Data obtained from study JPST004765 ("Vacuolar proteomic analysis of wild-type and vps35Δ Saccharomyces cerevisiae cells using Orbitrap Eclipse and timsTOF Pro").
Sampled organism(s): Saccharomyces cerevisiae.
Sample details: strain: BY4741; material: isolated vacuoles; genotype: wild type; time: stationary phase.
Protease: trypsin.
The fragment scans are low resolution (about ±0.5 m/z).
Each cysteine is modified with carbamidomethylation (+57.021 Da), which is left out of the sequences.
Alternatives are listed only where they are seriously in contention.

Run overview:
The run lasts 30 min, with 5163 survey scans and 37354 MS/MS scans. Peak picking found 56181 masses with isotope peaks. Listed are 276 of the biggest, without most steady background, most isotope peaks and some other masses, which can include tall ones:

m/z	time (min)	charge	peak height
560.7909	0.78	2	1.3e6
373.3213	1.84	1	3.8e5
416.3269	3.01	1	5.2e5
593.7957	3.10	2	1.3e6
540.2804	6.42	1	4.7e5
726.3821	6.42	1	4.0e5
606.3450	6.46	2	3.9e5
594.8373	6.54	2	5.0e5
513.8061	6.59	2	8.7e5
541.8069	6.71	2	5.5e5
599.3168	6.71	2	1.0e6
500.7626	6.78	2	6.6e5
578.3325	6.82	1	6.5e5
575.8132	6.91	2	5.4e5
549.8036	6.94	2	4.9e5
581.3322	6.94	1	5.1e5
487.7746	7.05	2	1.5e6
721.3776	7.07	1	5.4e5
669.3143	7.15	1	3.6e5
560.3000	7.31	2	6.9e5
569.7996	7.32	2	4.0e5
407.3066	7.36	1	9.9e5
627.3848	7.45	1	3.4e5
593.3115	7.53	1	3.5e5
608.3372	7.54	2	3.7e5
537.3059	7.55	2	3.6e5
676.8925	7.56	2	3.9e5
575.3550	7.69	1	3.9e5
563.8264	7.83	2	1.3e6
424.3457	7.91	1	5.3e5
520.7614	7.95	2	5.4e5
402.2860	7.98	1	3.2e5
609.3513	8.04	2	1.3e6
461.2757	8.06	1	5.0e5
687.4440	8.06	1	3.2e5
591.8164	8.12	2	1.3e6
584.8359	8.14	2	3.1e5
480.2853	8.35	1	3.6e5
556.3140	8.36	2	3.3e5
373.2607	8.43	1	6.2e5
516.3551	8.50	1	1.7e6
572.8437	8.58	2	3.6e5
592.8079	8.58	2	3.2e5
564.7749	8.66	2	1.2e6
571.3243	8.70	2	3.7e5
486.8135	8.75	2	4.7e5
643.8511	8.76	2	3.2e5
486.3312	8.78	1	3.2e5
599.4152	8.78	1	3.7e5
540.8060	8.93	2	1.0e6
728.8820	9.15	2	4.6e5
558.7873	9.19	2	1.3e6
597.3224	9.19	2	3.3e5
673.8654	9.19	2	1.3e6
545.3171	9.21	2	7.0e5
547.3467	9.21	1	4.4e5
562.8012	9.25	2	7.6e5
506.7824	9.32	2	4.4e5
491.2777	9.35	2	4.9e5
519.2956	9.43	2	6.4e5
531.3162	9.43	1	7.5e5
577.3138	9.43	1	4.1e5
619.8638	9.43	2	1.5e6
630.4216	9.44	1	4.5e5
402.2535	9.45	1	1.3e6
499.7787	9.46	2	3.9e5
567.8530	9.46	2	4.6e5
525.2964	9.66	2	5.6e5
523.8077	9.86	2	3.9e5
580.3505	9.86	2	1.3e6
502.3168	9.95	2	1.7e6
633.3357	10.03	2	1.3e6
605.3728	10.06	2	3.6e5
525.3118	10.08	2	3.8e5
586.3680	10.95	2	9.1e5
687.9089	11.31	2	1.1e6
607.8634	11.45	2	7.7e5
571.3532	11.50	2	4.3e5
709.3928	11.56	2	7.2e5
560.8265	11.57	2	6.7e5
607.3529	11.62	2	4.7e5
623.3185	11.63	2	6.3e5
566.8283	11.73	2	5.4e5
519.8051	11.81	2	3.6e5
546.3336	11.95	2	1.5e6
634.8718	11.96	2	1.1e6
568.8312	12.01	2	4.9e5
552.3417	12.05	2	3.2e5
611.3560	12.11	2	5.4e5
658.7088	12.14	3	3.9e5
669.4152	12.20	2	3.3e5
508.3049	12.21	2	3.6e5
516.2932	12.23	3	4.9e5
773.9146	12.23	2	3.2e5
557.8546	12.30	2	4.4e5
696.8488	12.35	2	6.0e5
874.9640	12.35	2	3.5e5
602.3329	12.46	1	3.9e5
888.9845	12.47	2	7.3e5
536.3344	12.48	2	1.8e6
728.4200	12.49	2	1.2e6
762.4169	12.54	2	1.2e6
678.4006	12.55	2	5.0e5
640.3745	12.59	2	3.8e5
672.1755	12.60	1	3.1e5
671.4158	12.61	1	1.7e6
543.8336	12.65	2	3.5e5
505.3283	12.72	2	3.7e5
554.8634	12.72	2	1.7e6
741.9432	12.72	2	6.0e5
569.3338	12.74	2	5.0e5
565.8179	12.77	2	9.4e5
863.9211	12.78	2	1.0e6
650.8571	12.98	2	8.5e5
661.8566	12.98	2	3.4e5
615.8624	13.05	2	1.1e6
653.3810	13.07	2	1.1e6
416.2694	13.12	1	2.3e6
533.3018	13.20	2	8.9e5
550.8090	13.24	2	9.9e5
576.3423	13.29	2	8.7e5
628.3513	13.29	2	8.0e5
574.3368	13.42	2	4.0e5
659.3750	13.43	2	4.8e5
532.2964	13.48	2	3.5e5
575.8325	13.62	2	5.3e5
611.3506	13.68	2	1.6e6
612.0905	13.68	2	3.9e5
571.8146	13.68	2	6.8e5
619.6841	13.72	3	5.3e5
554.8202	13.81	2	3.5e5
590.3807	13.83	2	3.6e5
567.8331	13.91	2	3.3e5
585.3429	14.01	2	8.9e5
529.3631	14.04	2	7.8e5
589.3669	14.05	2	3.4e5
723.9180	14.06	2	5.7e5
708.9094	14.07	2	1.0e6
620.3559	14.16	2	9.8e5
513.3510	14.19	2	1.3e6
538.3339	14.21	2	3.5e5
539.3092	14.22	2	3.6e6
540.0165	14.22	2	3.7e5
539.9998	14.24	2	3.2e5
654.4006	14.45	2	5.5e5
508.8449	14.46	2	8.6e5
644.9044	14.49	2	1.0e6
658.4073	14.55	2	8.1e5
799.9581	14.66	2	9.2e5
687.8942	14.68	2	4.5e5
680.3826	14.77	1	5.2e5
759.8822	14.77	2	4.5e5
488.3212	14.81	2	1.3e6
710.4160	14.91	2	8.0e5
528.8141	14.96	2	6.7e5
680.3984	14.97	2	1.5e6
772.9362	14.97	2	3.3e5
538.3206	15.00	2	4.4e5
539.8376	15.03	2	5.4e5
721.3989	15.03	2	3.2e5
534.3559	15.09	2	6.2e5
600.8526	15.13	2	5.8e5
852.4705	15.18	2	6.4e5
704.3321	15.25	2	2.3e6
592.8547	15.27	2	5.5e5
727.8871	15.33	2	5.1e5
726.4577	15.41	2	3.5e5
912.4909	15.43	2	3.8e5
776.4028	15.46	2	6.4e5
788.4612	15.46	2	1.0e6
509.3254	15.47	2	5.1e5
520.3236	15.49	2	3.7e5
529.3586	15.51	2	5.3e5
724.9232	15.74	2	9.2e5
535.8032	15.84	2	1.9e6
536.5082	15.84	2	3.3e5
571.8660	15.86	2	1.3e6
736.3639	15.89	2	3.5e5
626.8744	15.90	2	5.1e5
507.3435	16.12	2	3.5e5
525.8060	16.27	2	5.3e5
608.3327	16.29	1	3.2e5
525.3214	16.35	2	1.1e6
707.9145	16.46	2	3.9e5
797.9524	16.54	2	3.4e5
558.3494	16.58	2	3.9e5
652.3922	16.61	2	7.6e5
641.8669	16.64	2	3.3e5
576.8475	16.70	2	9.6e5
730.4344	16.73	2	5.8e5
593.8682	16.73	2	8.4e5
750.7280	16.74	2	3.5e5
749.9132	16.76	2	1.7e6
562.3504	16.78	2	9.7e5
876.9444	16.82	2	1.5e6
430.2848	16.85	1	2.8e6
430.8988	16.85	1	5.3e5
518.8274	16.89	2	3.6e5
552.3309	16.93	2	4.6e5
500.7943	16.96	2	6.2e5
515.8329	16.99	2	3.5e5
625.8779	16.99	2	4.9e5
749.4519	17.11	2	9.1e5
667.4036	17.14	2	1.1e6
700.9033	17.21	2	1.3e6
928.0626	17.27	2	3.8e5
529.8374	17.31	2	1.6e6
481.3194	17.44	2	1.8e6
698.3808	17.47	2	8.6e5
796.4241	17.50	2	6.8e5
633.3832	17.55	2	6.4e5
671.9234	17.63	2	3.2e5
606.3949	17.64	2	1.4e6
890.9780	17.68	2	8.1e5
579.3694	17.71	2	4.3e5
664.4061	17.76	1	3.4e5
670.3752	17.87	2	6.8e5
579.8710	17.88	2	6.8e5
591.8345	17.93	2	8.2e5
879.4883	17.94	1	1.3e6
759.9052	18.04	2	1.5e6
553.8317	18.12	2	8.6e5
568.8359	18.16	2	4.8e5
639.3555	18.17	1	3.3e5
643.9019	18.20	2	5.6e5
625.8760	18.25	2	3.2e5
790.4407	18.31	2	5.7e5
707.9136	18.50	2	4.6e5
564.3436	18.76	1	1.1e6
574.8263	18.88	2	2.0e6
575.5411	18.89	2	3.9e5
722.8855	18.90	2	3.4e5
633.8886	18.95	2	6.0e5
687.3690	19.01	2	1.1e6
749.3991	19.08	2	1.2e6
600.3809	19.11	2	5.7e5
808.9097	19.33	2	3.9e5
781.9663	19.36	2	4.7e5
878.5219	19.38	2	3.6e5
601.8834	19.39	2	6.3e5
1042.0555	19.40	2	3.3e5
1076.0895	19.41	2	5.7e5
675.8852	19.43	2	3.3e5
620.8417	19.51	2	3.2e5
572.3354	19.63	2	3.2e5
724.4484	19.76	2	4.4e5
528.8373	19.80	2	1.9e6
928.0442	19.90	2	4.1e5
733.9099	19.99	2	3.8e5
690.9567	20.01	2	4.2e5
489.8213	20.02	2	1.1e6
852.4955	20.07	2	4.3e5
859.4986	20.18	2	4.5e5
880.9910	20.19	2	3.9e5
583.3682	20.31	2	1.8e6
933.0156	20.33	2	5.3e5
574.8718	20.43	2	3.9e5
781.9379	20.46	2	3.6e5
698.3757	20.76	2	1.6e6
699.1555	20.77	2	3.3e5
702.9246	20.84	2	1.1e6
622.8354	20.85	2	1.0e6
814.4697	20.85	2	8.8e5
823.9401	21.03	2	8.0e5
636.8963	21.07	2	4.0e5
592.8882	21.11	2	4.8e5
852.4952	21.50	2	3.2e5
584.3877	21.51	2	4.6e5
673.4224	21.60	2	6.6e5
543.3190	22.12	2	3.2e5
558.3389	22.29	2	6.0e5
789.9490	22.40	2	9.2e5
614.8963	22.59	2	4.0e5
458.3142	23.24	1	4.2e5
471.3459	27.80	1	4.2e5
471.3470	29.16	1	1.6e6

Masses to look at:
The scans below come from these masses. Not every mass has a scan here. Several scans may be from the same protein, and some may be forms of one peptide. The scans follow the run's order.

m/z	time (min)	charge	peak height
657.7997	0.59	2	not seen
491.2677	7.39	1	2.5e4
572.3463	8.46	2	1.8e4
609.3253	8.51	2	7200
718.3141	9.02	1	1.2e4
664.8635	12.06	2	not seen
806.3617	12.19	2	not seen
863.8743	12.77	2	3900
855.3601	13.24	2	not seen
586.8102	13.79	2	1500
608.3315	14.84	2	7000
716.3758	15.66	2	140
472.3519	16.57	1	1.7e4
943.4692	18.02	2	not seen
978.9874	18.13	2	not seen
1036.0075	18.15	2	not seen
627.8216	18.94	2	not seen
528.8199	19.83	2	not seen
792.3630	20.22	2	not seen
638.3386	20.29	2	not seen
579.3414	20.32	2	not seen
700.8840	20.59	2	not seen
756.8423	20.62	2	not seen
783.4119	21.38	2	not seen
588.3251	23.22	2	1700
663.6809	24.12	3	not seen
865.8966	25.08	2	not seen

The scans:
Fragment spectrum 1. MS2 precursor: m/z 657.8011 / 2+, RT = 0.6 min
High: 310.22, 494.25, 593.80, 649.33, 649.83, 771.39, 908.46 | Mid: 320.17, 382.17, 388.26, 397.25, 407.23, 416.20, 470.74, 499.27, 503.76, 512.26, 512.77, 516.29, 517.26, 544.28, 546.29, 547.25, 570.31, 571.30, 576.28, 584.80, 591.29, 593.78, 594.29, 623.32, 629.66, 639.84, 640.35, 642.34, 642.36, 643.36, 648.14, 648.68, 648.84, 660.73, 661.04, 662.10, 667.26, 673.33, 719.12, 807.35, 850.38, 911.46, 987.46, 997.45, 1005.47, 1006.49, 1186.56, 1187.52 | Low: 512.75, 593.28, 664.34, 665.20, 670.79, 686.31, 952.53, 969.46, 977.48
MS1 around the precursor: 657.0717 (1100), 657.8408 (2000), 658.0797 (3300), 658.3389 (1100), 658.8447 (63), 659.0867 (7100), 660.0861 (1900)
Sequence: KYDHEASSSYK
Estimated probability: 0.99
Source protein: Saccharopepsin (PEP4, P07267)
Identified fragments:
| m/z | ion |
|---|---|
| 310.22 | y2 |
| 397.25 | y3 |
| 407.23 | b3 |
| 512.26 | y9²⁺ |
| 516.29 | a4 |
| 544.28 | b4 |
| 571.30 | y5 |
| 584.80 | b10²⁺ or y10-H2O²⁺ |
| 593.80 | y10²⁺ |
| 642.34 | y6 |
| 648.84 | precursor-H2O²⁺ |
| 673.33 | b5 |
| 771.39 | y7 |
| 908.46 | y8 |
| 977.48 | a9 |
| 987.46 | b9-H2O |
| 1005.47 | b9 |
| 1186.56 | y10 |
| 1187.52 | y10 M+1 |

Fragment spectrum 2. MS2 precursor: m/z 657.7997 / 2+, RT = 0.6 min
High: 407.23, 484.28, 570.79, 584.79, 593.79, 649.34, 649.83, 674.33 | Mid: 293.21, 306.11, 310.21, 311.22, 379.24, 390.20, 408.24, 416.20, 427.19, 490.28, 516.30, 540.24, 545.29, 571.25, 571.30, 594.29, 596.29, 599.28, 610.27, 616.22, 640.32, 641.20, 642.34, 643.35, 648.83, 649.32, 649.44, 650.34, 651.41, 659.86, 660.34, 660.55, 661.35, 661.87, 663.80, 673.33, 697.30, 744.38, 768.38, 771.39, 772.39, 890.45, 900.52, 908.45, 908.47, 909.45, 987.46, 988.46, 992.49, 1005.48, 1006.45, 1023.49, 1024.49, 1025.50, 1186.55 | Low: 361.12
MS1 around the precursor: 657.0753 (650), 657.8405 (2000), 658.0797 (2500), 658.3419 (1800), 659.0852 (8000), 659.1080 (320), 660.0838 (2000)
Same precursor as scan 1 and at about the same time. Recurring here: that scan's b9, y2, y5, y6, y7, y8, y10 and y10²⁺.
Sequence: KYDHEASSSYK
Estimated probability: 0.99
Source protein: Saccharopepsin (PEP4, P07267)
Identified fragments:
| m/z | ion |
|---|---|
| 293.21 | y2-NH3 |
| 310.21 | y2 |
| 379.24 | a3 or y3-H2O |
| 390.20 | b3-NH3 |
| 407.23 | b3 |
| 408.24 | b3 M+1 |
| 416.20 | b7²⁺ |
| 484.28 | y4 |
| 516.30 | a4 |
| 571.30 | y5 |
| 584.79 | b10²⁺ or y10-H2O²⁺ |
| 593.79 | y10²⁺ |
| 642.34 | y6 |
| 648.83 | precursor-H2O²⁺ |
| 673.33 | b5 |
| 744.38 | b6 |
| 771.39 | y7 |
| 772.39 | y7 M+1 |
| 890.45 | y8-H2O or a8 |
| 900.52 | b8-H2O |
| 908.45 | y8 |
| 987.46 | b9-H2O |
| 1005.48 | b9 |
| 1006.45 | y9-NH3 |
| 1023.49 | y9 |
| 1024.49 | y9 M+1 |
| 1186.55 | y10 |

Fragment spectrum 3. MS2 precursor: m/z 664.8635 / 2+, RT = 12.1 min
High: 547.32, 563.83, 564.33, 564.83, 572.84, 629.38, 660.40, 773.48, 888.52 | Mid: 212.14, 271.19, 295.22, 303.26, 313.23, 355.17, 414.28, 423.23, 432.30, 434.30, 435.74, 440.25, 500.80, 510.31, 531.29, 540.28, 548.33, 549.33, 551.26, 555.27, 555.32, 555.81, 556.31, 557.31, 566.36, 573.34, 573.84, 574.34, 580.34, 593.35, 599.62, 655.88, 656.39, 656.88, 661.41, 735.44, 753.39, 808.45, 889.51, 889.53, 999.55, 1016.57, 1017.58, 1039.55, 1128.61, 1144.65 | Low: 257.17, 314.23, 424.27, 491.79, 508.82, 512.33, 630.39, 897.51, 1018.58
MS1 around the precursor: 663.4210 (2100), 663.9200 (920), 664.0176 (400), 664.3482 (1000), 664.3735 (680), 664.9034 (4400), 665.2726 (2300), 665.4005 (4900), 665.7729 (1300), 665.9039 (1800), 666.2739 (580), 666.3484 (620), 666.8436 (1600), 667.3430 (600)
Sequence: AIQQDLLDEKR
Estimated probability: 0.99
Source protein: Saccharopepsin (PEP4, P07267)
Identified fragments:
| m/z | ion |
|---|---|
| 295.22 | b3-H2O |
| 303.26 | y2 |
| 313.23 | b3 |
| 414.28 | y3-H2O |
| 423.23 | b4-H2O |
| 432.30 | y3 |
| 508.82 | y8²⁺ |
| 547.32 | y4 |
| 556.31 | b5 |
| 557.31 | b5 M+1 |
| 563.83 | y9-H2O²⁺ |
| 572.84 | y9²⁺ |
| 629.38 | y10²⁺ |
| 655.88 | precursor-H2O²⁺ |
| 660.40 | y5 |
| 661.41 | y5 M+1 |
| 773.48 | y6 |
| 888.52 | y7 |
| 889.51 | y7 M+1 |
| 897.51 | b8 |
| 999.55 | y8-NH3 |
| 1016.57 | y8 |
| 1144.65 | y9 |

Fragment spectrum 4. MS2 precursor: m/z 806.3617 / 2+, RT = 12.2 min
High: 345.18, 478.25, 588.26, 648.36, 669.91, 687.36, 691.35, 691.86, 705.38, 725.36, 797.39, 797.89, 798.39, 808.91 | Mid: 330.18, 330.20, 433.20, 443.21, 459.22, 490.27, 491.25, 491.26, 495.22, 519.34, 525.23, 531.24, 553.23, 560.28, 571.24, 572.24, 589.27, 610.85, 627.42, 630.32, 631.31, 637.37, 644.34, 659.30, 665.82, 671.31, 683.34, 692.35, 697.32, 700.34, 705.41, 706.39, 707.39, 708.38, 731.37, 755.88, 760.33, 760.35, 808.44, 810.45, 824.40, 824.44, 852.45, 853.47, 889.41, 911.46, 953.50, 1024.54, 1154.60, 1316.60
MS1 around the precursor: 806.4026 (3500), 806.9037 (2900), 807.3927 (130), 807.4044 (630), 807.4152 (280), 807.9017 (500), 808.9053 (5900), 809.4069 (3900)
Sequence: TENGGEATFGGIDESK
Estimated probability: 0.99
Source protein: Saccharopepsin (PEP4, P07267)
Identified fragments:
| m/z | ion |
|---|---|
| 345.18 | b3 |
| 459.22 | b5 |
| 478.25 | y4 |
| 560.28 | a6 |
| 571.24 | b6-NH3 |
| 588.26 | b6 |
| 589.27 | b6 M+1 |
| 630.32 | y6-H2O |
| 631.31 | a7 or y6-NH3 |
| 648.36 | y6 |
| 659.30 | b7 |
| 691.35 | y14²⁺ |
| 705.38 | y7 |
| 755.88 | y15²⁺ |
| 760.33 | b8 |
| 797.39 | precursor-H2O²⁺ |
| 852.45 | y8 |
| 853.47 | y8 M+1 |
| 889.41 | b9-H2O |
| 953.50 | y9 |
| 1024.54 | y10 |

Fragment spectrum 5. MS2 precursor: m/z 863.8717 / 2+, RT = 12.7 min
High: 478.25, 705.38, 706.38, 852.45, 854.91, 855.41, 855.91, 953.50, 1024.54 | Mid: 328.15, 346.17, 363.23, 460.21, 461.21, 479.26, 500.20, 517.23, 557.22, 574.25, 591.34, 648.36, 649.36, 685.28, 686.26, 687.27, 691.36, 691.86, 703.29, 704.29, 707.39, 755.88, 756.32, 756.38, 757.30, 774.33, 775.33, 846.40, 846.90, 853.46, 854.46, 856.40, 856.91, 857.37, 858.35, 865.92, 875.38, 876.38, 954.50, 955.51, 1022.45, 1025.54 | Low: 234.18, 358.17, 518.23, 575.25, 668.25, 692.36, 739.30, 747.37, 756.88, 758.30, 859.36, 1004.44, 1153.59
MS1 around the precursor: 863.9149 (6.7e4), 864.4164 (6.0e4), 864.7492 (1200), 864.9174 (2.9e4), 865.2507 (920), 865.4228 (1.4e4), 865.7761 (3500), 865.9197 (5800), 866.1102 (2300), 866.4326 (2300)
Against scan 4, this peptide measures about 115.02 Da heavier. The peaks in common include that scan's y4, y6, y7, y8, y9, y10, y14²⁺ and y15²⁺. Shifted by that mass: scan 4's b3 to 460.21 (b4 here), b5 to 574.25 (b6 here), b6 to 703.29 (b7 here), b7 to 774.33 (b8 here), b8 to 875.38 (b9 here).
Sequence: DTENGGEATFGGIDESK
Estimated probability: 0.99
Source protein: Saccharopepsin (PEP4, P07267)
Identified fragments:
| m/z | ion |
|---|---|
| 234.18 | y2 |
| 328.15 | b3-H2O |
| 346.17 | b3 |
| 363.23 | y3 |
| 460.21 | b4 |
| 478.25 | y4 |
| 479.26 | y4 M+1 |
| 500.20 | b5-NH3 |
| 517.23 | b5 |
| 518.23 | b5 M+1 |
| 557.22 | b6-NH3 |
| 574.25 | b6 |
| 575.25 | b6 M+1 |
| 591.34 | y5 |
| 648.36 | y6 |
| 649.36 | y6 M+1 |
| 685.28 | b7-H2O |
| 686.26 | b7-NH3 |
| 687.27 | b7-NH3 M+1 |
| 691.36 | y14²⁺ |
| 703.29 | b7 |
| 704.29 | b7 M+1 |
| 705.38 | y7 |
| 706.38 | y7 M+1 |
| 755.88 | y15²⁺ |
| 756.32 | b8-H2O |
| 757.30 | b8-NH3 |
| 758.30 | b8-NH3 M+1 |
| 774.33 | b8 |
| 775.33 | b8 M+1 |
| 852.45 | y8 |
| 853.46 | y8 M+1 |
| 854.91 | precursor-H2O²⁺ |
| 875.38 | b9 |
| 876.38 | b9 M+1 |
| 953.50 | y9 |
| 954.50 | y9 M+1 |
| 1004.44 | b10-H2O |
| 1022.45 | b10 |
| 1024.54 | y10 |
| 1025.54 | y10 M+1 |
| 1153.59 | y11 |

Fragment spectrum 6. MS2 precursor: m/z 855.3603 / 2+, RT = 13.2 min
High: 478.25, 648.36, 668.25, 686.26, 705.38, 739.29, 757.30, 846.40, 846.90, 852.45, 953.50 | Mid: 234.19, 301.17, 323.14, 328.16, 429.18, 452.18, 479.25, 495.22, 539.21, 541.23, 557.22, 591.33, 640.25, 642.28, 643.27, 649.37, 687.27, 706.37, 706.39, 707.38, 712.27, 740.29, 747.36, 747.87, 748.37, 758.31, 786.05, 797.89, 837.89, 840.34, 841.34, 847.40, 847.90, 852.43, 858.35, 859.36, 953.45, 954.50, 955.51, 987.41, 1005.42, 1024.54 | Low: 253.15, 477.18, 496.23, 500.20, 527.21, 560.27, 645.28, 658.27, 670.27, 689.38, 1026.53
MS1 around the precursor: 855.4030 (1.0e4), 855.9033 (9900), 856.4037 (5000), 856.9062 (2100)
Against scan 5, the neutral mass is about 17.02 Da lighter. Recurring here: scan 5's y2, y4, y5, y6, y7, y8, y9 and y10. Shifted by that mass: that scan's b5 to 500.20, b6 to 557.22, b7 to 686.26, b8 to 757.30, b9 to 858.35.
Sequence: DTEN[-17.0265]GGEATFGGIDESK
Estimated probability: 0.70
Source protein: Saccharopepsin (PEP4, P07267), if the peptide is right
Identified fragments:
| m/z | ion |
|---|---|
| 234.19 | y2 |
| 328.16 | b3-H2O |
| 478.25 | y4 |
| 479.25 | y4 M+1 |
| 500.20 | b5 |
| 539.21 | b6-H2O |
| 557.22 | b6 |
| 591.33 | y5 |
| 648.36 | y6 |
| 649.37 | y6 M+1 |
| 658.27 | a7 |
| 668.25 | b7-H2O |
| 686.26 | b7 |
| 687.27 | b7 M+1 |
| 705.38 | y7 |
| 706.37 | y7 M+1 |
| 739.29 | b8-H2O |
| 747.36 | y15²⁺ |
| 757.30 | b8 |
| 758.31 | b8 M+1 |
| 797.89 | y16²⁺ |
| 840.34 | b9-H2O |
| 846.40 | precursor-H2O²⁺ |
| 852.45 | y8 |
| 858.35 | b9 |
| 859.36 | b9 M+1 |
| 953.50 | y9 |
| 954.50 | y9 M+1 |
| 987.41 | b10-H2O |
| 1005.42 | b10 |
| 1024.54 | y10 |

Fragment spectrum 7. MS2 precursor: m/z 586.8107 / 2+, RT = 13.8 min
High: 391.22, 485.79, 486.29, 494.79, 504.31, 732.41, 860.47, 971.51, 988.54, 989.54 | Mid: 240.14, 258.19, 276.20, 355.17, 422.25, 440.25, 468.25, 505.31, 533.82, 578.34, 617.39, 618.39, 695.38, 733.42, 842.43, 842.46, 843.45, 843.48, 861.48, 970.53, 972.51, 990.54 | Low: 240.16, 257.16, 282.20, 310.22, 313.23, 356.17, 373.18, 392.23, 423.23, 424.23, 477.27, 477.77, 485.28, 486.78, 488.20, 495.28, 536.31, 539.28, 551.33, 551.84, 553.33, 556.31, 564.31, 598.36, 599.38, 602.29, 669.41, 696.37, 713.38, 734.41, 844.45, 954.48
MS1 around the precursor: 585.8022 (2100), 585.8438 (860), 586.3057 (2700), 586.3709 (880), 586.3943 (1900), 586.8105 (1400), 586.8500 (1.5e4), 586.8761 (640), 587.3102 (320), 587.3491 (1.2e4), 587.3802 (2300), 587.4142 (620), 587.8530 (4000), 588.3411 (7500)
Compared with scan 3, this peptide measures about 156.11 Da lighter. Recurring here: that scan's b3 and b5. Shifted by that mass: scan 3's y3 to 276.20 (y2 here), y4 to 391.22 (y3 here), y5 to 504.31 (y4 here), y6 to 617.39 (y5 here), y7 to 732.41 (y6 here).
Sequence: AIQQDLLDEK
Estimated probability: 0.99
Source protein: Saccharopepsin (PEP4, P07267)
Identified fragments:
| m/z | ion |
|---|---|
| 258.19 | y2-H2O |
| 276.20 | y2 |
| 313.23 | b3 |
| 373.18 | y3-H2O |
| 391.22 | y3 |
| 392.23 | y3 M+1 |
| 424.23 | b4-NH3 |
| 494.79 | y8²⁺ |
| 504.31 | y4 |
| 505.31 | y4 M+1 |
| 539.28 | b5-NH3 |
| 551.33 | y9²⁺ |
| 556.31 | b5 |
| 617.39 | y5 |
| 618.39 | y5 M+1 |
| 669.41 | b6 |
| 732.41 | y6 |
| 733.42 | y6 M+1 |
| 842.46 | y7-H2O |
| 843.48 | y7-NH3 |
| 860.47 | y7 |
| 861.48 | y7 M+1 |
| 970.53 | y8-H2O |
| 988.54 | y8 |
| 989.54 | y8 M+1 |

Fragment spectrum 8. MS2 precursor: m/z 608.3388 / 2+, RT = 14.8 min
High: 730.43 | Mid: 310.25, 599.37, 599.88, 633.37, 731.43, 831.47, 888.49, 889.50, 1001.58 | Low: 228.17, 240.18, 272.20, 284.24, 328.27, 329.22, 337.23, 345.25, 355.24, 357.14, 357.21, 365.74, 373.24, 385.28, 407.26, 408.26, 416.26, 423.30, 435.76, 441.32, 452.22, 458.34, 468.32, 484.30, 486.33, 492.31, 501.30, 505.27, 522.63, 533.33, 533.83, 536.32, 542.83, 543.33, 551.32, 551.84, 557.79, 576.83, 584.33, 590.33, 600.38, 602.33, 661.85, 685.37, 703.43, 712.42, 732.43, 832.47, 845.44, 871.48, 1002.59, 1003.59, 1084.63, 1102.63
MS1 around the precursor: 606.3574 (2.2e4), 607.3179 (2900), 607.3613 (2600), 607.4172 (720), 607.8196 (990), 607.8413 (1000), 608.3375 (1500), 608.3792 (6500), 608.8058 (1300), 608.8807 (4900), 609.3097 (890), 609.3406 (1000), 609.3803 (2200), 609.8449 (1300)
Sequence: ITLGTPPQNFK
Estimated probability: 0.99
Source protein: Saccharopepsin (PEP4, P07267)
Identified fragments:
| m/z | ion |
|---|---|
| 310.25 | b3-H2O |
| 328.27 | b3 |
| 365.74 | y6²⁺ |
| 385.28 | b4 |
| 408.26 | y3 |
| 416.26 | y7²⁺ |
| 458.34 | a5 |
| 468.32 | b5-H2O |
| 486.33 | b5 |
| 492.31 | y9-H2O²⁺ |
| 501.30 | y9²⁺ |
| 536.32 | y4 |
| 551.84 | y10²⁺ |
| 599.37 | precursor-H2O²⁺ |
| 633.37 | y5 |
| 712.42 | y6-H2O |
| 730.43 | y6 |
| 731.43 | y6 M+1 |
| 831.47 | y7 |
| 832.47 | y7 M+1 |
| 871.48 | y8-NH3 |
| 888.49 | y8 |
| 889.50 | y8 M+1 |
| 1001.58 | y9 |
| 1002.59 | y9 M+1 |
| 1084.63 | y10-H2O |
| 1102.63 | y10 |

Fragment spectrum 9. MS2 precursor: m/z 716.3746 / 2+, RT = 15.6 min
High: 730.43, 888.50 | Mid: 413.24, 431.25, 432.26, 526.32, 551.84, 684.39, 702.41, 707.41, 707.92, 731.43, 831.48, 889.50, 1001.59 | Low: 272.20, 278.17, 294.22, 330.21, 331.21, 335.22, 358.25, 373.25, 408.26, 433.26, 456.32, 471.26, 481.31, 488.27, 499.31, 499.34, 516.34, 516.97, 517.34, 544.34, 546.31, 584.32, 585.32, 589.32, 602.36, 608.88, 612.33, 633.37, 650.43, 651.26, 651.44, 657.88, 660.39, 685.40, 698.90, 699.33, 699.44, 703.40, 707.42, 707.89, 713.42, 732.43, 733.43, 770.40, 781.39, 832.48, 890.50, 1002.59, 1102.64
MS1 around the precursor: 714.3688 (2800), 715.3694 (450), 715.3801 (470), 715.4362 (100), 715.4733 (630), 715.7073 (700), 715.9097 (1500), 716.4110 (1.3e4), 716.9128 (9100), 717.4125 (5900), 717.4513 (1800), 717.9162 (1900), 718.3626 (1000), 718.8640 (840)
Compared with scan 8, this peptide measures about 216.07 Da heavier. Recurring here: that scan's y3, y5, y6, y7, y8, y9, y10 and y10²⁺. Shifted by that mass: that scan's b3 to 544.34 (b5 here), b5 to 702.41 (b7 here).
Sequence: TDITLGTPPQNFK
Estimated probability: 0.99
Source protein: Saccharopepsin (PEP4, P07267)
Identified fragments:
| m/z | ion |
|---|---|
| 294.22 | y2 |
| 330.21 | b3 |
| 408.26 | y3 |
| 413.24 | b4-H2O |
| 431.25 | b4 |
| 516.34 | a5 |
| 526.32 | b5-H2O |
| 544.34 | b5 |
| 551.84 | y10²⁺ |
| 633.37 | y5 |
| 684.39 | b7-H2O |
| 685.40 | b7-H2O M+1 |
| 702.41 | b7 |
| 703.40 | b7 M+1 |
| 707.41 | precursor-H2O²⁺ |
| 713.42 | y6-NH3 |
| 730.43 | y6 |
| 731.43 | y6 M+1 |
| 781.39 | b8-H2O |
| 831.48 | y7 |
| 832.48 | y7 M+1 |
| 888.50 | y8 |
| 889.50 | y8 M+1 |
| 1001.59 | y9 |
| 1002.59 | y9 M+1 |
| 1102.64 | y10 |

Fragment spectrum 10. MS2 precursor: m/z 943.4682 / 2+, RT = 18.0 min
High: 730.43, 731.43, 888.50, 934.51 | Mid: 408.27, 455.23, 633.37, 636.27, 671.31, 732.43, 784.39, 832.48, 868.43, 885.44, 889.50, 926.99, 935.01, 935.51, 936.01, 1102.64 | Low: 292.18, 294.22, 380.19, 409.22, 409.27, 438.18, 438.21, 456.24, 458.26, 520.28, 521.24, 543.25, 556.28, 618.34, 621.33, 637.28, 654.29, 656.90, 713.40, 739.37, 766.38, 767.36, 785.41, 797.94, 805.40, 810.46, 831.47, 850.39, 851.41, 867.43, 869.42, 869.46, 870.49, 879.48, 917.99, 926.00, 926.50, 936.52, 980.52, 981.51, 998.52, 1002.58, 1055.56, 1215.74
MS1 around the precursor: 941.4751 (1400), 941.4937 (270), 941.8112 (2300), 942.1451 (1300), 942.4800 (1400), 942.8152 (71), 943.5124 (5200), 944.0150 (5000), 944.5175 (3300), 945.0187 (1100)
Compared with scan 9, this peptide measures about 454.19 Da heavier. Recurring here: scan 9's y2, y3, y5, y6, y7, y8 and y10. Shifted by that mass: scan 9's b3 to 784.39 (b6 here), b4 to 885.44 (b7 here), b5 to 998.52 (b8 here).
Sequence: QYYTDITLGTPPQNFK
Estimated probability: 0.99
Source protein: Saccharopepsin (PEP4, P07267)
Identified fragments:
| m/z | ion |
|---|---|
| 292.18 | b2 |
| 294.22 | y2 |
| 408.27 | y3 |
| 409.22 | y3 M+1 |
| 438.21 | b3-NH3 |
| 455.23 | b3 |
| 456.24 | b3 M+1 |
| 556.28 | b4 |
| 633.37 | y5 |
| 654.29 | b5-NH3 |
| 671.31 | b5 |
| 713.40 | y6-NH3 |
| 730.43 | y6 |
| 731.43 | y6 M+1 |
| 766.38 | b6-H2O |
| 784.39 | b6 |
| 785.41 | b6 M+1 |
| 797.94 | y14²⁺ |
| 831.47 | y7 |
| 867.43 | b7-H2O |
| 868.43 | b7-NH3 |
| 869.42 | b7-NH3 M+1 |
| 879.48 | y15²⁺ |
| 885.44 | b7 |
| 888.50 | y8 |
| 889.50 | y8 M+1 |
| 934.51 | precursor-H2O²⁺ |
| 980.52 | b8-H2O |
| 981.51 | b8-NH3 |
| 998.52 | b8 |
| 1055.56 | b9 |
| 1102.64 | y10 |
| 1215.74 | y11 |

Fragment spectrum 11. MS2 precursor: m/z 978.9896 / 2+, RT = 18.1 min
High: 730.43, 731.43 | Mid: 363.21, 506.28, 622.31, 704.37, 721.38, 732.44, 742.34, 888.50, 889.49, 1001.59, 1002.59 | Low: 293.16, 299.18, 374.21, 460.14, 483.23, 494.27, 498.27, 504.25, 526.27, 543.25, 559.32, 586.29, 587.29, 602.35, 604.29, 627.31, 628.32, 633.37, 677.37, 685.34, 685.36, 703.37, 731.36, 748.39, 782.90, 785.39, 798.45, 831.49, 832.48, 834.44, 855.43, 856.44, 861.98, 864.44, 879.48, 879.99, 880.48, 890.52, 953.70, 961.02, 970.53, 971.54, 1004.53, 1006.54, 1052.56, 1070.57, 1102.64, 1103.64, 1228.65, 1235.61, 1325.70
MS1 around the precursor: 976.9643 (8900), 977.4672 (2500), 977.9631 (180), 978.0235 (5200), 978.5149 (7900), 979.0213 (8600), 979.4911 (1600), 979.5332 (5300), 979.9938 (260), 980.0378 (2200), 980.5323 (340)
Relative to scan 10, the neutral mass is about 71.04 Da heavier. Shared peaks include scan 10's y5, y6, y7, y8, y10 and y15²⁺. Shifted by that mass: scan 10's b2 to 363.21 (b3 here), b3 to 526.27 (b4 here), b4 to 627.31 (b5 here), b5 to 742.34 (b6 here), b6 to 855.43 (b7 here).
Sequence: AQYYTDITLGTPPQNFK
Estimated probability: 0.99
Source protein: Saccharopepsin (PEP4, P07267)
Identified fragments:
| m/z | ion |
|---|---|
| 363.21 | b3 |
| 498.27 | a4 |
| 526.27 | b4 |
| 627.31 | b5 |
| 633.37 | y5 |
| 730.43 | y6 |
| 731.36 | y6 M+1 |
| 742.34 | b6 |
| 831.49 | y7 |
| 855.43 | b7 |
| 879.48 | y15²⁺ |
| 888.50 | y8 |
| 889.49 | y8 M+1 |
| 1001.59 | y9 |
| 1002.59 | y9 M+1 |
| 1052.56 | b9-NH3 |
| 1102.64 | y10 |
| 1103.64 | y10 M+1 |

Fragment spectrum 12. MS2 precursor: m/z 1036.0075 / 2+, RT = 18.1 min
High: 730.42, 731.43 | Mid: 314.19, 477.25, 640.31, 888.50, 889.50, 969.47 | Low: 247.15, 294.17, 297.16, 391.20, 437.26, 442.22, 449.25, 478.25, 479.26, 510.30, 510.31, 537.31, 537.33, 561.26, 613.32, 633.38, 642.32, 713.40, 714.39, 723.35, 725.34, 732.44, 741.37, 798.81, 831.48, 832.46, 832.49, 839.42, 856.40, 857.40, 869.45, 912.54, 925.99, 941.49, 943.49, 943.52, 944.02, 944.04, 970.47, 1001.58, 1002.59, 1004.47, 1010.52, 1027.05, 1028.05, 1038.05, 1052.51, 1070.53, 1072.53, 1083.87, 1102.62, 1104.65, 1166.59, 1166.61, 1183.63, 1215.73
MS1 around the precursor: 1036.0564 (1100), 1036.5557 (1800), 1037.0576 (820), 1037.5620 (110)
Relative to scan 11, the neutral mass is about 114.04 Da heavier. The peaks in common include that scan's y5, y6, y7, y8, y9 and y10. Shifted by that mass: scan 11's b3 to 477.25 (b4 here), b4 to 640.31 (b5 here), b5 to 741.37 (b6 here), b6 to 856.40 (b7 here), b7 to 969.47 (b8 here).
Sequence: NAQYYTDITLGTPPQNFK
Estimated probability: 0.99
Source protein: Saccharopepsin (PEP4, P07267)
Identified fragments:
| m/z | ion |
|---|---|
| 294.17 | y2 |
| 297.16 | b3-NH3 |
| 314.19 | b3 |
| 391.20 | y3-NH3 |
| 449.25 | a4 |
| 477.25 | b4 |
| 478.25 | b4 M+1 |
| 633.38 | y5 |
| 640.31 | b5 |
| 713.40 | a6 or y6-NH3 |
| 723.35 | b6-H2O |
| 730.42 | y6 |
| 731.43 | y6 M+1 |
| 741.37 | b6 |
| 831.48 | y7 |
| 832.46 | y7 M+1 |
| 839.42 | b7-NH3 |
| 856.40 | b7 |
| 888.50 | y8 |
| 941.49 | a8 |
| 943.52 | y16²⁺ |
| 969.47 | b8 |
| 970.47 | b8 M+1 |
| 1001.58 | y9 |
| 1002.59 | y9 M+1 |
| 1027.05 | precursor-H2O²⁺ |
| 1052.51 | b9-H2O |
| 1070.53 | b9 |
| 1102.62 | y10 |
| 1166.59 | b10-NH3 |
| 1183.63 | b10 |
| 1215.73 | y11 |

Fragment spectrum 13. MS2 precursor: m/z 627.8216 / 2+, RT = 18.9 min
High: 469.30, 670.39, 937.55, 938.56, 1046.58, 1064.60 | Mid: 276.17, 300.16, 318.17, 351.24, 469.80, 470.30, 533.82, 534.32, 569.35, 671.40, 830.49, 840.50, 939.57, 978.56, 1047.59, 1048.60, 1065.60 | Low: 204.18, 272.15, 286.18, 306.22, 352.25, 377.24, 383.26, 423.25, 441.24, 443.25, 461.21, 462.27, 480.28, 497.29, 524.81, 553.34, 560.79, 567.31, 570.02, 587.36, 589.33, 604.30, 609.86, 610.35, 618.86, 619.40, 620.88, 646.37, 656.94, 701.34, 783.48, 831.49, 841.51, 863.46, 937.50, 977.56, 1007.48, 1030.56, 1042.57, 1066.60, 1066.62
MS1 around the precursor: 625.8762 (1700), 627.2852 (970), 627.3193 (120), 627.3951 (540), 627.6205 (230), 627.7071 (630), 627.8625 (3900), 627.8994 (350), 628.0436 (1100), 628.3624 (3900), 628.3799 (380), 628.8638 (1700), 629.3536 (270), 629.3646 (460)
Sequence: TSEPGLTFAFGK
Estimated probability: 0.99
Source protein: Saccharopepsin (PEP4, P07267)
Identified fragments:
| m/z | ion |
|---|---|
| 204.18 | y2 |
| 300.16 | b3-H2O |
| 318.17 | b3 |
| 351.24 | y3 |
| 469.30 | y9²⁺ |
| 533.82 | y10²⁺ |
| 567.31 | b6-H2O |
| 569.35 | y5 |
| 618.86 | precursor-H2O²⁺ |
| 670.39 | y6 |
| 671.40 | y6 M+1 |
| 783.48 | y7 |
| 840.50 | y8 |
| 841.51 | y8 M+1 |
| 937.55 | y9 |
| 938.56 | y9 M+1 |

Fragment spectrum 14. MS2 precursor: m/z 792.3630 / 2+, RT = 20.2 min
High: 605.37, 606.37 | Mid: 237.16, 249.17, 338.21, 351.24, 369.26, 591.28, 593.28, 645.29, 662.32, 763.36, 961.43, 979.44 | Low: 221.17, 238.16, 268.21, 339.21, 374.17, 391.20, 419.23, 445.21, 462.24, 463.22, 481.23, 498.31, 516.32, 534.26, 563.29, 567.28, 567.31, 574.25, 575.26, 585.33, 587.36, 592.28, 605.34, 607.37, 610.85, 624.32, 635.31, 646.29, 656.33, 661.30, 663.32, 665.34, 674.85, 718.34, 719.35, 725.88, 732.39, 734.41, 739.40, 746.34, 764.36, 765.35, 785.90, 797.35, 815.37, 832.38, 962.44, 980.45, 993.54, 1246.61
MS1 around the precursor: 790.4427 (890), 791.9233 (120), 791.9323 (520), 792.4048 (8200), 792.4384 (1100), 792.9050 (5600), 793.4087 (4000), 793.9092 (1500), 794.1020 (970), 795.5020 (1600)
Sequence: QDFAEATSEPGLTFA
Estimated probability: 0.99
Source protein: Saccharopepsin (PEP4, P07267)
Identified fragments:
| m/z | ion |
|---|---|
| 237.16 | y2 |
| 338.21 | y3 |
| 374.17 | b3-NH3 |
| 391.20 | b3 |
| 445.21 | b4-NH3 |
| 462.24 | b4 |
| 563.29 | a5 |
| 574.25 | b5-NH3 |
| 587.36 | y6-H2O |
| 591.28 | b5 |
| 592.28 | b5 M+1 |
| 605.37 | y6 |
| 606.37 | y6 M+1 |
| 645.29 | b6-NH3 |
| 646.29 | b6-NH3 M+1 |
| 662.32 | b6 |
| 663.32 | b6 M+1 |
| 734.41 | y7 |
| 746.34 | b7-NH3 |
| 763.36 | b7 |
| 764.36 | b7 M+1 |
| 832.38 | b8-H2O |
| 961.43 | b9-H2O |
| 979.44 | b9 |
| 980.45 | b9 M+1 |
| 993.54 | y10 |
| 1246.61 | b12 |

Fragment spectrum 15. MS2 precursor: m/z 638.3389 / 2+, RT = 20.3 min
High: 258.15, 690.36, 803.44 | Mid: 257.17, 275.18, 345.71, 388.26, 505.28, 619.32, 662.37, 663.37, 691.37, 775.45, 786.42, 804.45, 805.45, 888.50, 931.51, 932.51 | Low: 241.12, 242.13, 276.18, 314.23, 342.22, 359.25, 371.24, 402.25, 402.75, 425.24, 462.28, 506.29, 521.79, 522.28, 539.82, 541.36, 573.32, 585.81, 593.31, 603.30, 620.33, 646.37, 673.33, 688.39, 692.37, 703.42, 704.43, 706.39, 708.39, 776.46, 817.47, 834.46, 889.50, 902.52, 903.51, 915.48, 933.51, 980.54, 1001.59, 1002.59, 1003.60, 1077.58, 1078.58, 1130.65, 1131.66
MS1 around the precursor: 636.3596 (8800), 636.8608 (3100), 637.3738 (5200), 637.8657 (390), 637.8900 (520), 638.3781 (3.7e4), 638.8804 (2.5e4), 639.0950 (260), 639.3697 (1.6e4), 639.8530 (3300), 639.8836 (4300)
Sequence: VVPPFYNAIQQ
Estimated probability: 0.85
Source protein: Saccharopepsin (PEP4, P07267)
Identified fragments:
| m/z | ion |
|---|---|
| 257.17 | y2-H2O |
| 258.15 | y2-NH3 |
| 275.18 | y2 |
| 371.24 | y3-NH3 |
| 388.26 | y3 |
| 522.28 | b5-H2O |
| 573.32 | y5 |
| 703.42 | b6 |
| 704.43 | b6 M+1 |
| 817.47 | b7 |
| 888.50 | b8 |
| 889.50 | b8 M+1 |
| 980.54 | y8 |
| 1001.59 | b9 |
| 1077.58 | y9 |
| 1078.58 | y9 M+1 |

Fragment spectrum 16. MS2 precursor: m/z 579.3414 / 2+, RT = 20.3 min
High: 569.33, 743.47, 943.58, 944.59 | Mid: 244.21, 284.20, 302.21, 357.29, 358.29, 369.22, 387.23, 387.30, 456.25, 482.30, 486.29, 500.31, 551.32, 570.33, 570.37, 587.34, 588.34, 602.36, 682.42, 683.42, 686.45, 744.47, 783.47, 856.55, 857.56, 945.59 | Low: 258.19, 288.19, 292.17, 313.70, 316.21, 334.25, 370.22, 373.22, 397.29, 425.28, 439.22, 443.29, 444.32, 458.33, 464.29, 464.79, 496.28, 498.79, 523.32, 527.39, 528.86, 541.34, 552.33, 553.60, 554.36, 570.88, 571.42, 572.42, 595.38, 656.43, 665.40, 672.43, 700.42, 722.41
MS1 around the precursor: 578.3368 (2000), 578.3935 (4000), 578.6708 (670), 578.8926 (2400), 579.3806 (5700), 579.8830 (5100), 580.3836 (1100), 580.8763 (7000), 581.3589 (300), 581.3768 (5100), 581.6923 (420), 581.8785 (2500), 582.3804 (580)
Sequence: TLSIGDLTIPK
Estimated probability: 0.99
Source protein: Saccharopepsin (PEP4, P07267)
Identified fragments:
| m/z | ion |
|---|---|
| 244.21 | y2 |
| 284.20 | b3-H2O |
| 302.21 | b3 |
| 357.29 | y3 |
| 387.30 | a4 |
| 397.29 | b4-H2O |
| 444.32 | a5 |
| 458.33 | y4 |
| 528.86 | y10²⁺ |
| 569.33 | b6-H2O |
| 571.42 | y5 |
| 587.34 | b6 |
| 588.34 | b6 M+1 |
| 672.43 | a7 |
| 682.42 | b7-H2O |
| 683.42 | b7-H2O M+1 |
| 686.45 | y6 |
| 700.42 | b7 |
| 743.47 | y7 |
| 744.47 | y7 M+1 |
| 783.47 | b8-H2O |
| 856.55 | y8 |
| 857.56 | y8 M+1 |
| 943.58 | y9 |
| 944.59 | y9 M+1 |

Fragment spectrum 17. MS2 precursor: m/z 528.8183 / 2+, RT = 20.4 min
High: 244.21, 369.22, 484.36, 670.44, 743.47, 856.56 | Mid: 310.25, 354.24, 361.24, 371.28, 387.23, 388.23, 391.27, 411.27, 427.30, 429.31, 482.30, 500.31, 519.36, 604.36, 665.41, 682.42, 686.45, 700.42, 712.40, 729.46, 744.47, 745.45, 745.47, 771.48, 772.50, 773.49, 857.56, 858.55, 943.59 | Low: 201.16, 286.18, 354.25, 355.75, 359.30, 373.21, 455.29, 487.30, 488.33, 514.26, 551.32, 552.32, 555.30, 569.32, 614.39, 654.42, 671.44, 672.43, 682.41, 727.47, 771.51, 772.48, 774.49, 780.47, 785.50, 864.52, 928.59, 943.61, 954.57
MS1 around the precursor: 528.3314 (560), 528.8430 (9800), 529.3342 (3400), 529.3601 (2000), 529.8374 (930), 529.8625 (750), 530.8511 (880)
Relative to scan 16, the neutral mass is about 101.05 Da lighter. Recurring here: scan 16's y2, y6, y7, y8 and y9. Shifted by that mass: that scan's b3 to 201.16 (b2 here).
Sequence: LSIGDLTIPK
Estimated probability: 0.98
Source protein: Saccharopepsin (PEP4, P07267)
Identified fragments:
| m/z | ion |
|---|---|
| 201.16 | b2 |
| 244.21 | y2 |
| 286.18 | a3 or y5²⁺ |
| 371.28 | b4 |
| 682.42 | b7-H2O |
| 686.45 | y6 |
| 700.42 | b7 |
| 743.47 | y7 |
| 744.47 | y7 M+1 |
| 785.50 | a8 |
| 856.56 | y8 |
| 857.56 | y8 M+1 |
| 943.59 | y9 |

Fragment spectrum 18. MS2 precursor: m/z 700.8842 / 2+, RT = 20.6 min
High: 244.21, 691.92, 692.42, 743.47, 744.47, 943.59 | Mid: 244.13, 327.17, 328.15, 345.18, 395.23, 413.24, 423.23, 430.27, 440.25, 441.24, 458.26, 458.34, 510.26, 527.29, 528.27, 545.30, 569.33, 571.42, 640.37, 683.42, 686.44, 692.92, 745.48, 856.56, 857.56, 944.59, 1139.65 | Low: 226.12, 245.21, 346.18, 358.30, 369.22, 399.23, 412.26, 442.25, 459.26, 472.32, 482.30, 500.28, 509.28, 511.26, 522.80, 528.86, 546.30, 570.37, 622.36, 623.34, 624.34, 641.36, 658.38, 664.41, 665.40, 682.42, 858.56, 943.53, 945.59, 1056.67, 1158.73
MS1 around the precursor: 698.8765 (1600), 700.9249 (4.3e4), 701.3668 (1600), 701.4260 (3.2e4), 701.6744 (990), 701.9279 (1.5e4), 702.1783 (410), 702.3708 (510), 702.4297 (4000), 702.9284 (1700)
Against scan 16, this peptide measures about 243.09 Da heavier. Recurring here: that scan's y2, y5, y6, y7, y8, y9 and y10²⁺. Moved by the same mass: that scan's b3 to 545.30 (b5 here).
Sequence: QDTLSIGDLTIPK
Estimated probability: 0.99
Source protein: Saccharopepsin (PEP4, P07267)
Identified fragments:
| m/z | ion |
|---|---|
| 226.12 | b2-H2O |
| 244.21 | y2 |
| 327.17 | b3-H2O |
| 345.18 | b3 |
| 430.27 | a4 |
| 440.25 | b4-H2O |
| 441.24 | b4-NH3 |
| 442.25 | b4-NH3 M+1 |
| 458.26 | b4 or y4 |
| 472.32 | y9²⁺ |
| 527.29 | b5-H2O |
| 528.27 | b5-NH3 |
| 528.86 | y10²⁺ |
| 545.30 | b5 |
| 546.30 | b5 M+1 |
| 571.42 | y5 |
| 640.37 | b6-H2O |
| 658.38 | b6 |
| 686.44 | y6 |
| 691.92 | precursor-H2O²⁺ |
| 743.47 | y7 |
| 744.47 | y7 M+1 |
| 856.56 | y8 |
| 857.56 | y8 M+1 |
| 943.59 | y9 |
| 944.59 | y9 M+1 |
| 1056.67 | y10 |
| 1139.65 | b11-H2O |

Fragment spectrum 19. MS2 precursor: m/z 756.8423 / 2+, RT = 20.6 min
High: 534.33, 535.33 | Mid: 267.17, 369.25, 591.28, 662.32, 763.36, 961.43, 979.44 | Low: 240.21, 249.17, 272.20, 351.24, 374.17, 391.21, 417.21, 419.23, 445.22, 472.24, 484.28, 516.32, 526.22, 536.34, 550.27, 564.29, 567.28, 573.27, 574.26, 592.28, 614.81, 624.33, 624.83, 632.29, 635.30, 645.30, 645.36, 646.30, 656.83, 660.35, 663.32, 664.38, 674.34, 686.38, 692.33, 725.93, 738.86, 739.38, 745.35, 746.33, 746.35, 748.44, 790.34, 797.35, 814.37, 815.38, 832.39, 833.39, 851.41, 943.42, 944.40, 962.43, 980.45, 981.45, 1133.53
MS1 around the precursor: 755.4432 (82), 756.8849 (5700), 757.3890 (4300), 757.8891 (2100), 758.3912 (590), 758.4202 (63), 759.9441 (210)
Relative to scan 14, the neutral mass is about 71.04 Da lighter. Shared peaks include that scan's b3, b5, b6, b7 and b9. Moved by the same mass: that scan's y3 to 267.17 (y2 here), y6 to 534.33 (y5 here), y7 to 663.32 (y6 here).
Sequence: QDFAEATSEPGLTF
Estimated probability: 0.99
Source protein: Saccharopepsin (PEP4, P07267)
Identified fragments:
| m/z | ion |
|---|---|
| 249.17 | y2-H2O |
| 267.17 | y2 |
| 374.17 | b3-NH3 |
| 391.21 | b3 |
| 419.23 | y4-H2O |
| 445.22 | b4-NH3 |
| 516.32 | y5-H2O |
| 534.33 | y5 |
| 573.27 | b5-H2O |
| 574.26 | b5-NH3 |
| 591.28 | b5 |
| 592.28 | b5 M+1 |
| 645.30 | b6-NH3 |
| 662.32 | b6 |
| 663.32 | y6 |
| 745.35 | b7-H2O |
| 763.36 | b7 |
| 832.39 | b8-H2O |
| 851.41 | y8 |
| 961.43 | b9-H2O |
| 979.44 | b9 |
| 980.45 | b9 M+1 |
| 1133.53 | b11 |

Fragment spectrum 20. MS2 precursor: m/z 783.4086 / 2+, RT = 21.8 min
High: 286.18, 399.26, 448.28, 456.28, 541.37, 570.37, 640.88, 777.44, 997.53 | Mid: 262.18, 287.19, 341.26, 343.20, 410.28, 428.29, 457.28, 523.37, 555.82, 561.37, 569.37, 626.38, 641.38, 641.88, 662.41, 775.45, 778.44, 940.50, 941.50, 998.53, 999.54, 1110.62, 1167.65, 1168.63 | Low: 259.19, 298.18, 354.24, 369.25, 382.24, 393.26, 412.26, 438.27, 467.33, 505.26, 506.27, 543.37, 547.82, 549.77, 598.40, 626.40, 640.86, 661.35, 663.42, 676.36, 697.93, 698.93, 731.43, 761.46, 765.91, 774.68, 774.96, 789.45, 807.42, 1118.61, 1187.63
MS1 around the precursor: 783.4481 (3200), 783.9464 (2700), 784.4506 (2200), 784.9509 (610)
Sequence: DGILGLGYDTISVDK
Estimated probability: 0.99
Source protein: Saccharopepsin (PEP4, P07267)
Identified fragments:
| m/z | ion |
|---|---|
| 262.18 | y2 |
| 286.18 | b3 |
| 343.20 | y3-H2O |
| 382.24 | b4-NH3 |
| 399.26 | b4 |
| 428.29 | a5 |
| 438.27 | b5-H2O |
| 448.28 | y4 |
| 456.28 | b5 |
| 541.37 | a6 |
| 543.37 | y5-H2O |
| 555.82 | y10²⁺ |
| 561.37 | y5 |
| 569.37 | b6 |
| 598.40 | a7 |
| 626.38 | b7 |
| 640.88 | y12²⁺ |
| 662.41 | y6 |
| 761.46 | a8 |
| 774.68 | precursor-H2O²⁺ |
| 777.44 | y7 |
| 778.44 | y7 M+1 |
| 789.45 | b8 |
| 940.50 | y8 |
| 941.50 | y8 M+1 |
| 997.53 | y9 |
| 998.53 | y9 M+1 |
| 1110.62 | y10 |
| 1118.61 | b11 |
| 1167.65 | y11 |
| 1187.63 | b12-H2O |

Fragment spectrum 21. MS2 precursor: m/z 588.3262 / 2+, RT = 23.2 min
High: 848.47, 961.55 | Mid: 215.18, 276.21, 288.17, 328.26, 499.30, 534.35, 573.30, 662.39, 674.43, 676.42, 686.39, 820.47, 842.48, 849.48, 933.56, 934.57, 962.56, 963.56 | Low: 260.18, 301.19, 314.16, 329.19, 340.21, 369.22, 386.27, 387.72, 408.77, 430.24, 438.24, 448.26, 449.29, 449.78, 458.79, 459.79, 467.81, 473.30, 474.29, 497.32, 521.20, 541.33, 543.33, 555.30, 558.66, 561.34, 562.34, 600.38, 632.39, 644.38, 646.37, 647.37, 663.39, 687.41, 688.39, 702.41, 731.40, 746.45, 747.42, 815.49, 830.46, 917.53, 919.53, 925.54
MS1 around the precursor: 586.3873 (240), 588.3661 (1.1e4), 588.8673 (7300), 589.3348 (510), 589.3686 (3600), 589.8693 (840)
Sequence: FKGDITWLPV
Estimated probability: 0.99
Source protein: Saccharopepsin (PEP4, P07267)
Identified fragments:
| m/z | ion |
|---|---|
| 215.18 | y2 |
| 276.21 | b2 |
| 328.26 | y3 |
| 430.24 | b4-H2O |
| 448.26 | b4 |
| 543.33 | b5-H2O |
| 561.34 | b5 |
| 644.38 | b6-H2O |
| 662.39 | b6 |
| 663.39 | b6 M+1 |
| 820.47 | a7 |
| 830.46 | b7-H2O |
| 848.47 | b7 |
| 849.48 | b7 M+1 |
| 933.56 | a8 |
| 961.55 | b8 |
| 962.56 | b8 M+1 |

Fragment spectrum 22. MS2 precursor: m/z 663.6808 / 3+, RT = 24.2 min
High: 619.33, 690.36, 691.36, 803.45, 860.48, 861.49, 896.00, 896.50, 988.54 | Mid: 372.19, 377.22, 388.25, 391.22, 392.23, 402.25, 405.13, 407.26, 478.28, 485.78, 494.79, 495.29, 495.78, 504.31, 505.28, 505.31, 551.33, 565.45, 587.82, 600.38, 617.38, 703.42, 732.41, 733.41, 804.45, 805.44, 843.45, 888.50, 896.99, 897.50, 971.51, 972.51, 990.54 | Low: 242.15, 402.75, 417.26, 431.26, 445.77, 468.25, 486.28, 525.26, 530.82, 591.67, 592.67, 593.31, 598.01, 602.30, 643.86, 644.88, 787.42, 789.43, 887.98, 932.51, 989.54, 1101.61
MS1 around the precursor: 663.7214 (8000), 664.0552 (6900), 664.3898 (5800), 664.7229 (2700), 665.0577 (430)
Compared with scan 15, this peptide measures about 713.36 Da heavier. The peaks in common include scan 15's b6 and b8. Moved by the same mass: that scan's y2 to 988.54 (y8 here), y3 to 1101.61 (y9 here).
Sequence: VVPPFYNAIQQDLLDEK
Estimated probability: 0.99
Source protein: Saccharopepsin (PEP4, P07267)
Identified fragments:
| m/z | ion |
|---|---|
| 391.22 | y3 |
| 494.79 | y8²⁺ |
| 504.31 | y4 |
| 505.28 | y4 M+1 |
| 551.33 | y9²⁺ |
| 565.45 | b10²⁺ |
| 600.38 | y5-NH3 |
| 617.38 | y5 |
| 643.86 | y11²⁺ |
| 703.42 | b6 |
| 732.41 | y6 |
| 733.41 | y6 M+1 |
| 789.43 | a7 |
| 843.45 | y7-NH3 |
| 860.48 | y7 |
| 888.50 | b8 |
| 896.00 | y15²⁺ |
| 971.51 | y8-NH3 |
| 972.51 | y8-NH3 M+1 |
| 988.54 | y8 |
| 989.54 | y8 M+1 |
| 1101.61 | y9 |

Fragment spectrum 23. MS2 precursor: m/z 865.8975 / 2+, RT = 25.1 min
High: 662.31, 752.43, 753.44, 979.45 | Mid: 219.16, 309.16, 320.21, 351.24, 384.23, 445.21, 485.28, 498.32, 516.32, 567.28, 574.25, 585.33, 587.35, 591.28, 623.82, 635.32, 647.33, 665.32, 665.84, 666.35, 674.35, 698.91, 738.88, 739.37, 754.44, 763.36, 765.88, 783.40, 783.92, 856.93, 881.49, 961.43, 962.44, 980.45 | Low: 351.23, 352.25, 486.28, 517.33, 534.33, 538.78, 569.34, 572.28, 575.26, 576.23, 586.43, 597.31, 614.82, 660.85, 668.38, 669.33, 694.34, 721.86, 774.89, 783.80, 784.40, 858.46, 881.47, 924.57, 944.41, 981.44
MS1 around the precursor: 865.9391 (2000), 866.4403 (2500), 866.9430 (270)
Against scan 14, this peptide measures about 147.07 Da heavier. The peaks in common include scan 14's b5, b6, b7 and b9. Shifted by that mass: scan 14's y2 to 384.23 (y3 here), y3 to 485.28 (y4 here), y6 to 752.43 (y7 here), y7 to 881.49 (y8 here).
Sequence: QDFAEATSEPGLTFAF
Estimated probability: 0.90
Source protein: Saccharopepsin (PEP4, P07267)
Identified fragments:
| m/z | ion |
|---|---|
| 219.16 | y2-H2O |
| 384.23 | y3 |
| 445.21 | b4-NH3 |
| 485.28 | y4 |
| 486.28 | y4 M+1 |
| 574.25 | b5-NH3 |
| 575.26 | b5-NH3 M+1 |
| 591.28 | b5 |
| 662.31 | b6 |
| 752.43 | y7 |
| 753.44 | y7 M+1 |
| 763.36 | b7 |
| 856.93 | precursor-H2O²⁺ |
| 881.49 | y8 |
| 961.43 | b9-H2O |
| 962.44 | b9-NH3 |
| 979.45 | b9 |
| 980.45 | b9 M+1 |

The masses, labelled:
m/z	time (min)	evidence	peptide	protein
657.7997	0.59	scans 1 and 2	KYDHEASSSYK	PEP4
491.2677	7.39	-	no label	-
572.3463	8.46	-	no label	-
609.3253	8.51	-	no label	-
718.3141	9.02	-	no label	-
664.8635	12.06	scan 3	AIQQDLLDEKR	PEP4
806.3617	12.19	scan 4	TENGGEATFGGIDESK	PEP4
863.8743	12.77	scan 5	DTENGGEATFGGIDESK	PEP4
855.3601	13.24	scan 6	DTEN[-17.0265]GGEATFGGIDESK (uncertain)	PEP4, if the peptide is right
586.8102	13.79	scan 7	AIQQDLLDEK	PEP4
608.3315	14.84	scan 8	ITLGTPPQNFK	PEP4
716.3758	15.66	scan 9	TDITLGTPPQNFK	PEP4
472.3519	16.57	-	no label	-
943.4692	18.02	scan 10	QYYTDITLGTPPQNFK	PEP4
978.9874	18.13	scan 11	AQYYTDITLGTPPQNFK	PEP4
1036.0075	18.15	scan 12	NAQYYTDITLGTPPQNFK	PEP4
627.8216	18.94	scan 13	TSEPGLTFAFGK	PEP4
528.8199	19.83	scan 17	LSIGDLTIPK	PEP4
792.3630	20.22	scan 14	QDFAEATSEPGLTFA	PEP4
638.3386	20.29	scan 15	VVPPFYNAIQQ	PEP4
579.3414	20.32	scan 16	TLSIGDLTIPK	PEP4
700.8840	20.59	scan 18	QDTLSIGDLTIPK	PEP4
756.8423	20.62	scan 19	QDFAEATSEPGLTF	PEP4
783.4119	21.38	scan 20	DGILGLGYDTISVDK	PEP4
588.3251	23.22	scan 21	FKGDITWLPV	PEP4
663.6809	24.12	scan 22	VVPPFYNAIQQDLLDEK	PEP4
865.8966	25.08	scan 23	QDFAEATSEPGLTFAF	PEP4

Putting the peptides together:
- Scans 1, 2, 3, 4, 5, 7, 8, 9, 10, 11, 12, 13, 14, 15, 16, 17, 18, 19, 20, 21, 22 and 23: 21 peptides of Saccharopepsin (PEP4, P07267). These scans cover residues 88-105, 132-142, 163-193, 195-227 and 238-264 of its 405 residues. Scan 6 may belong here too.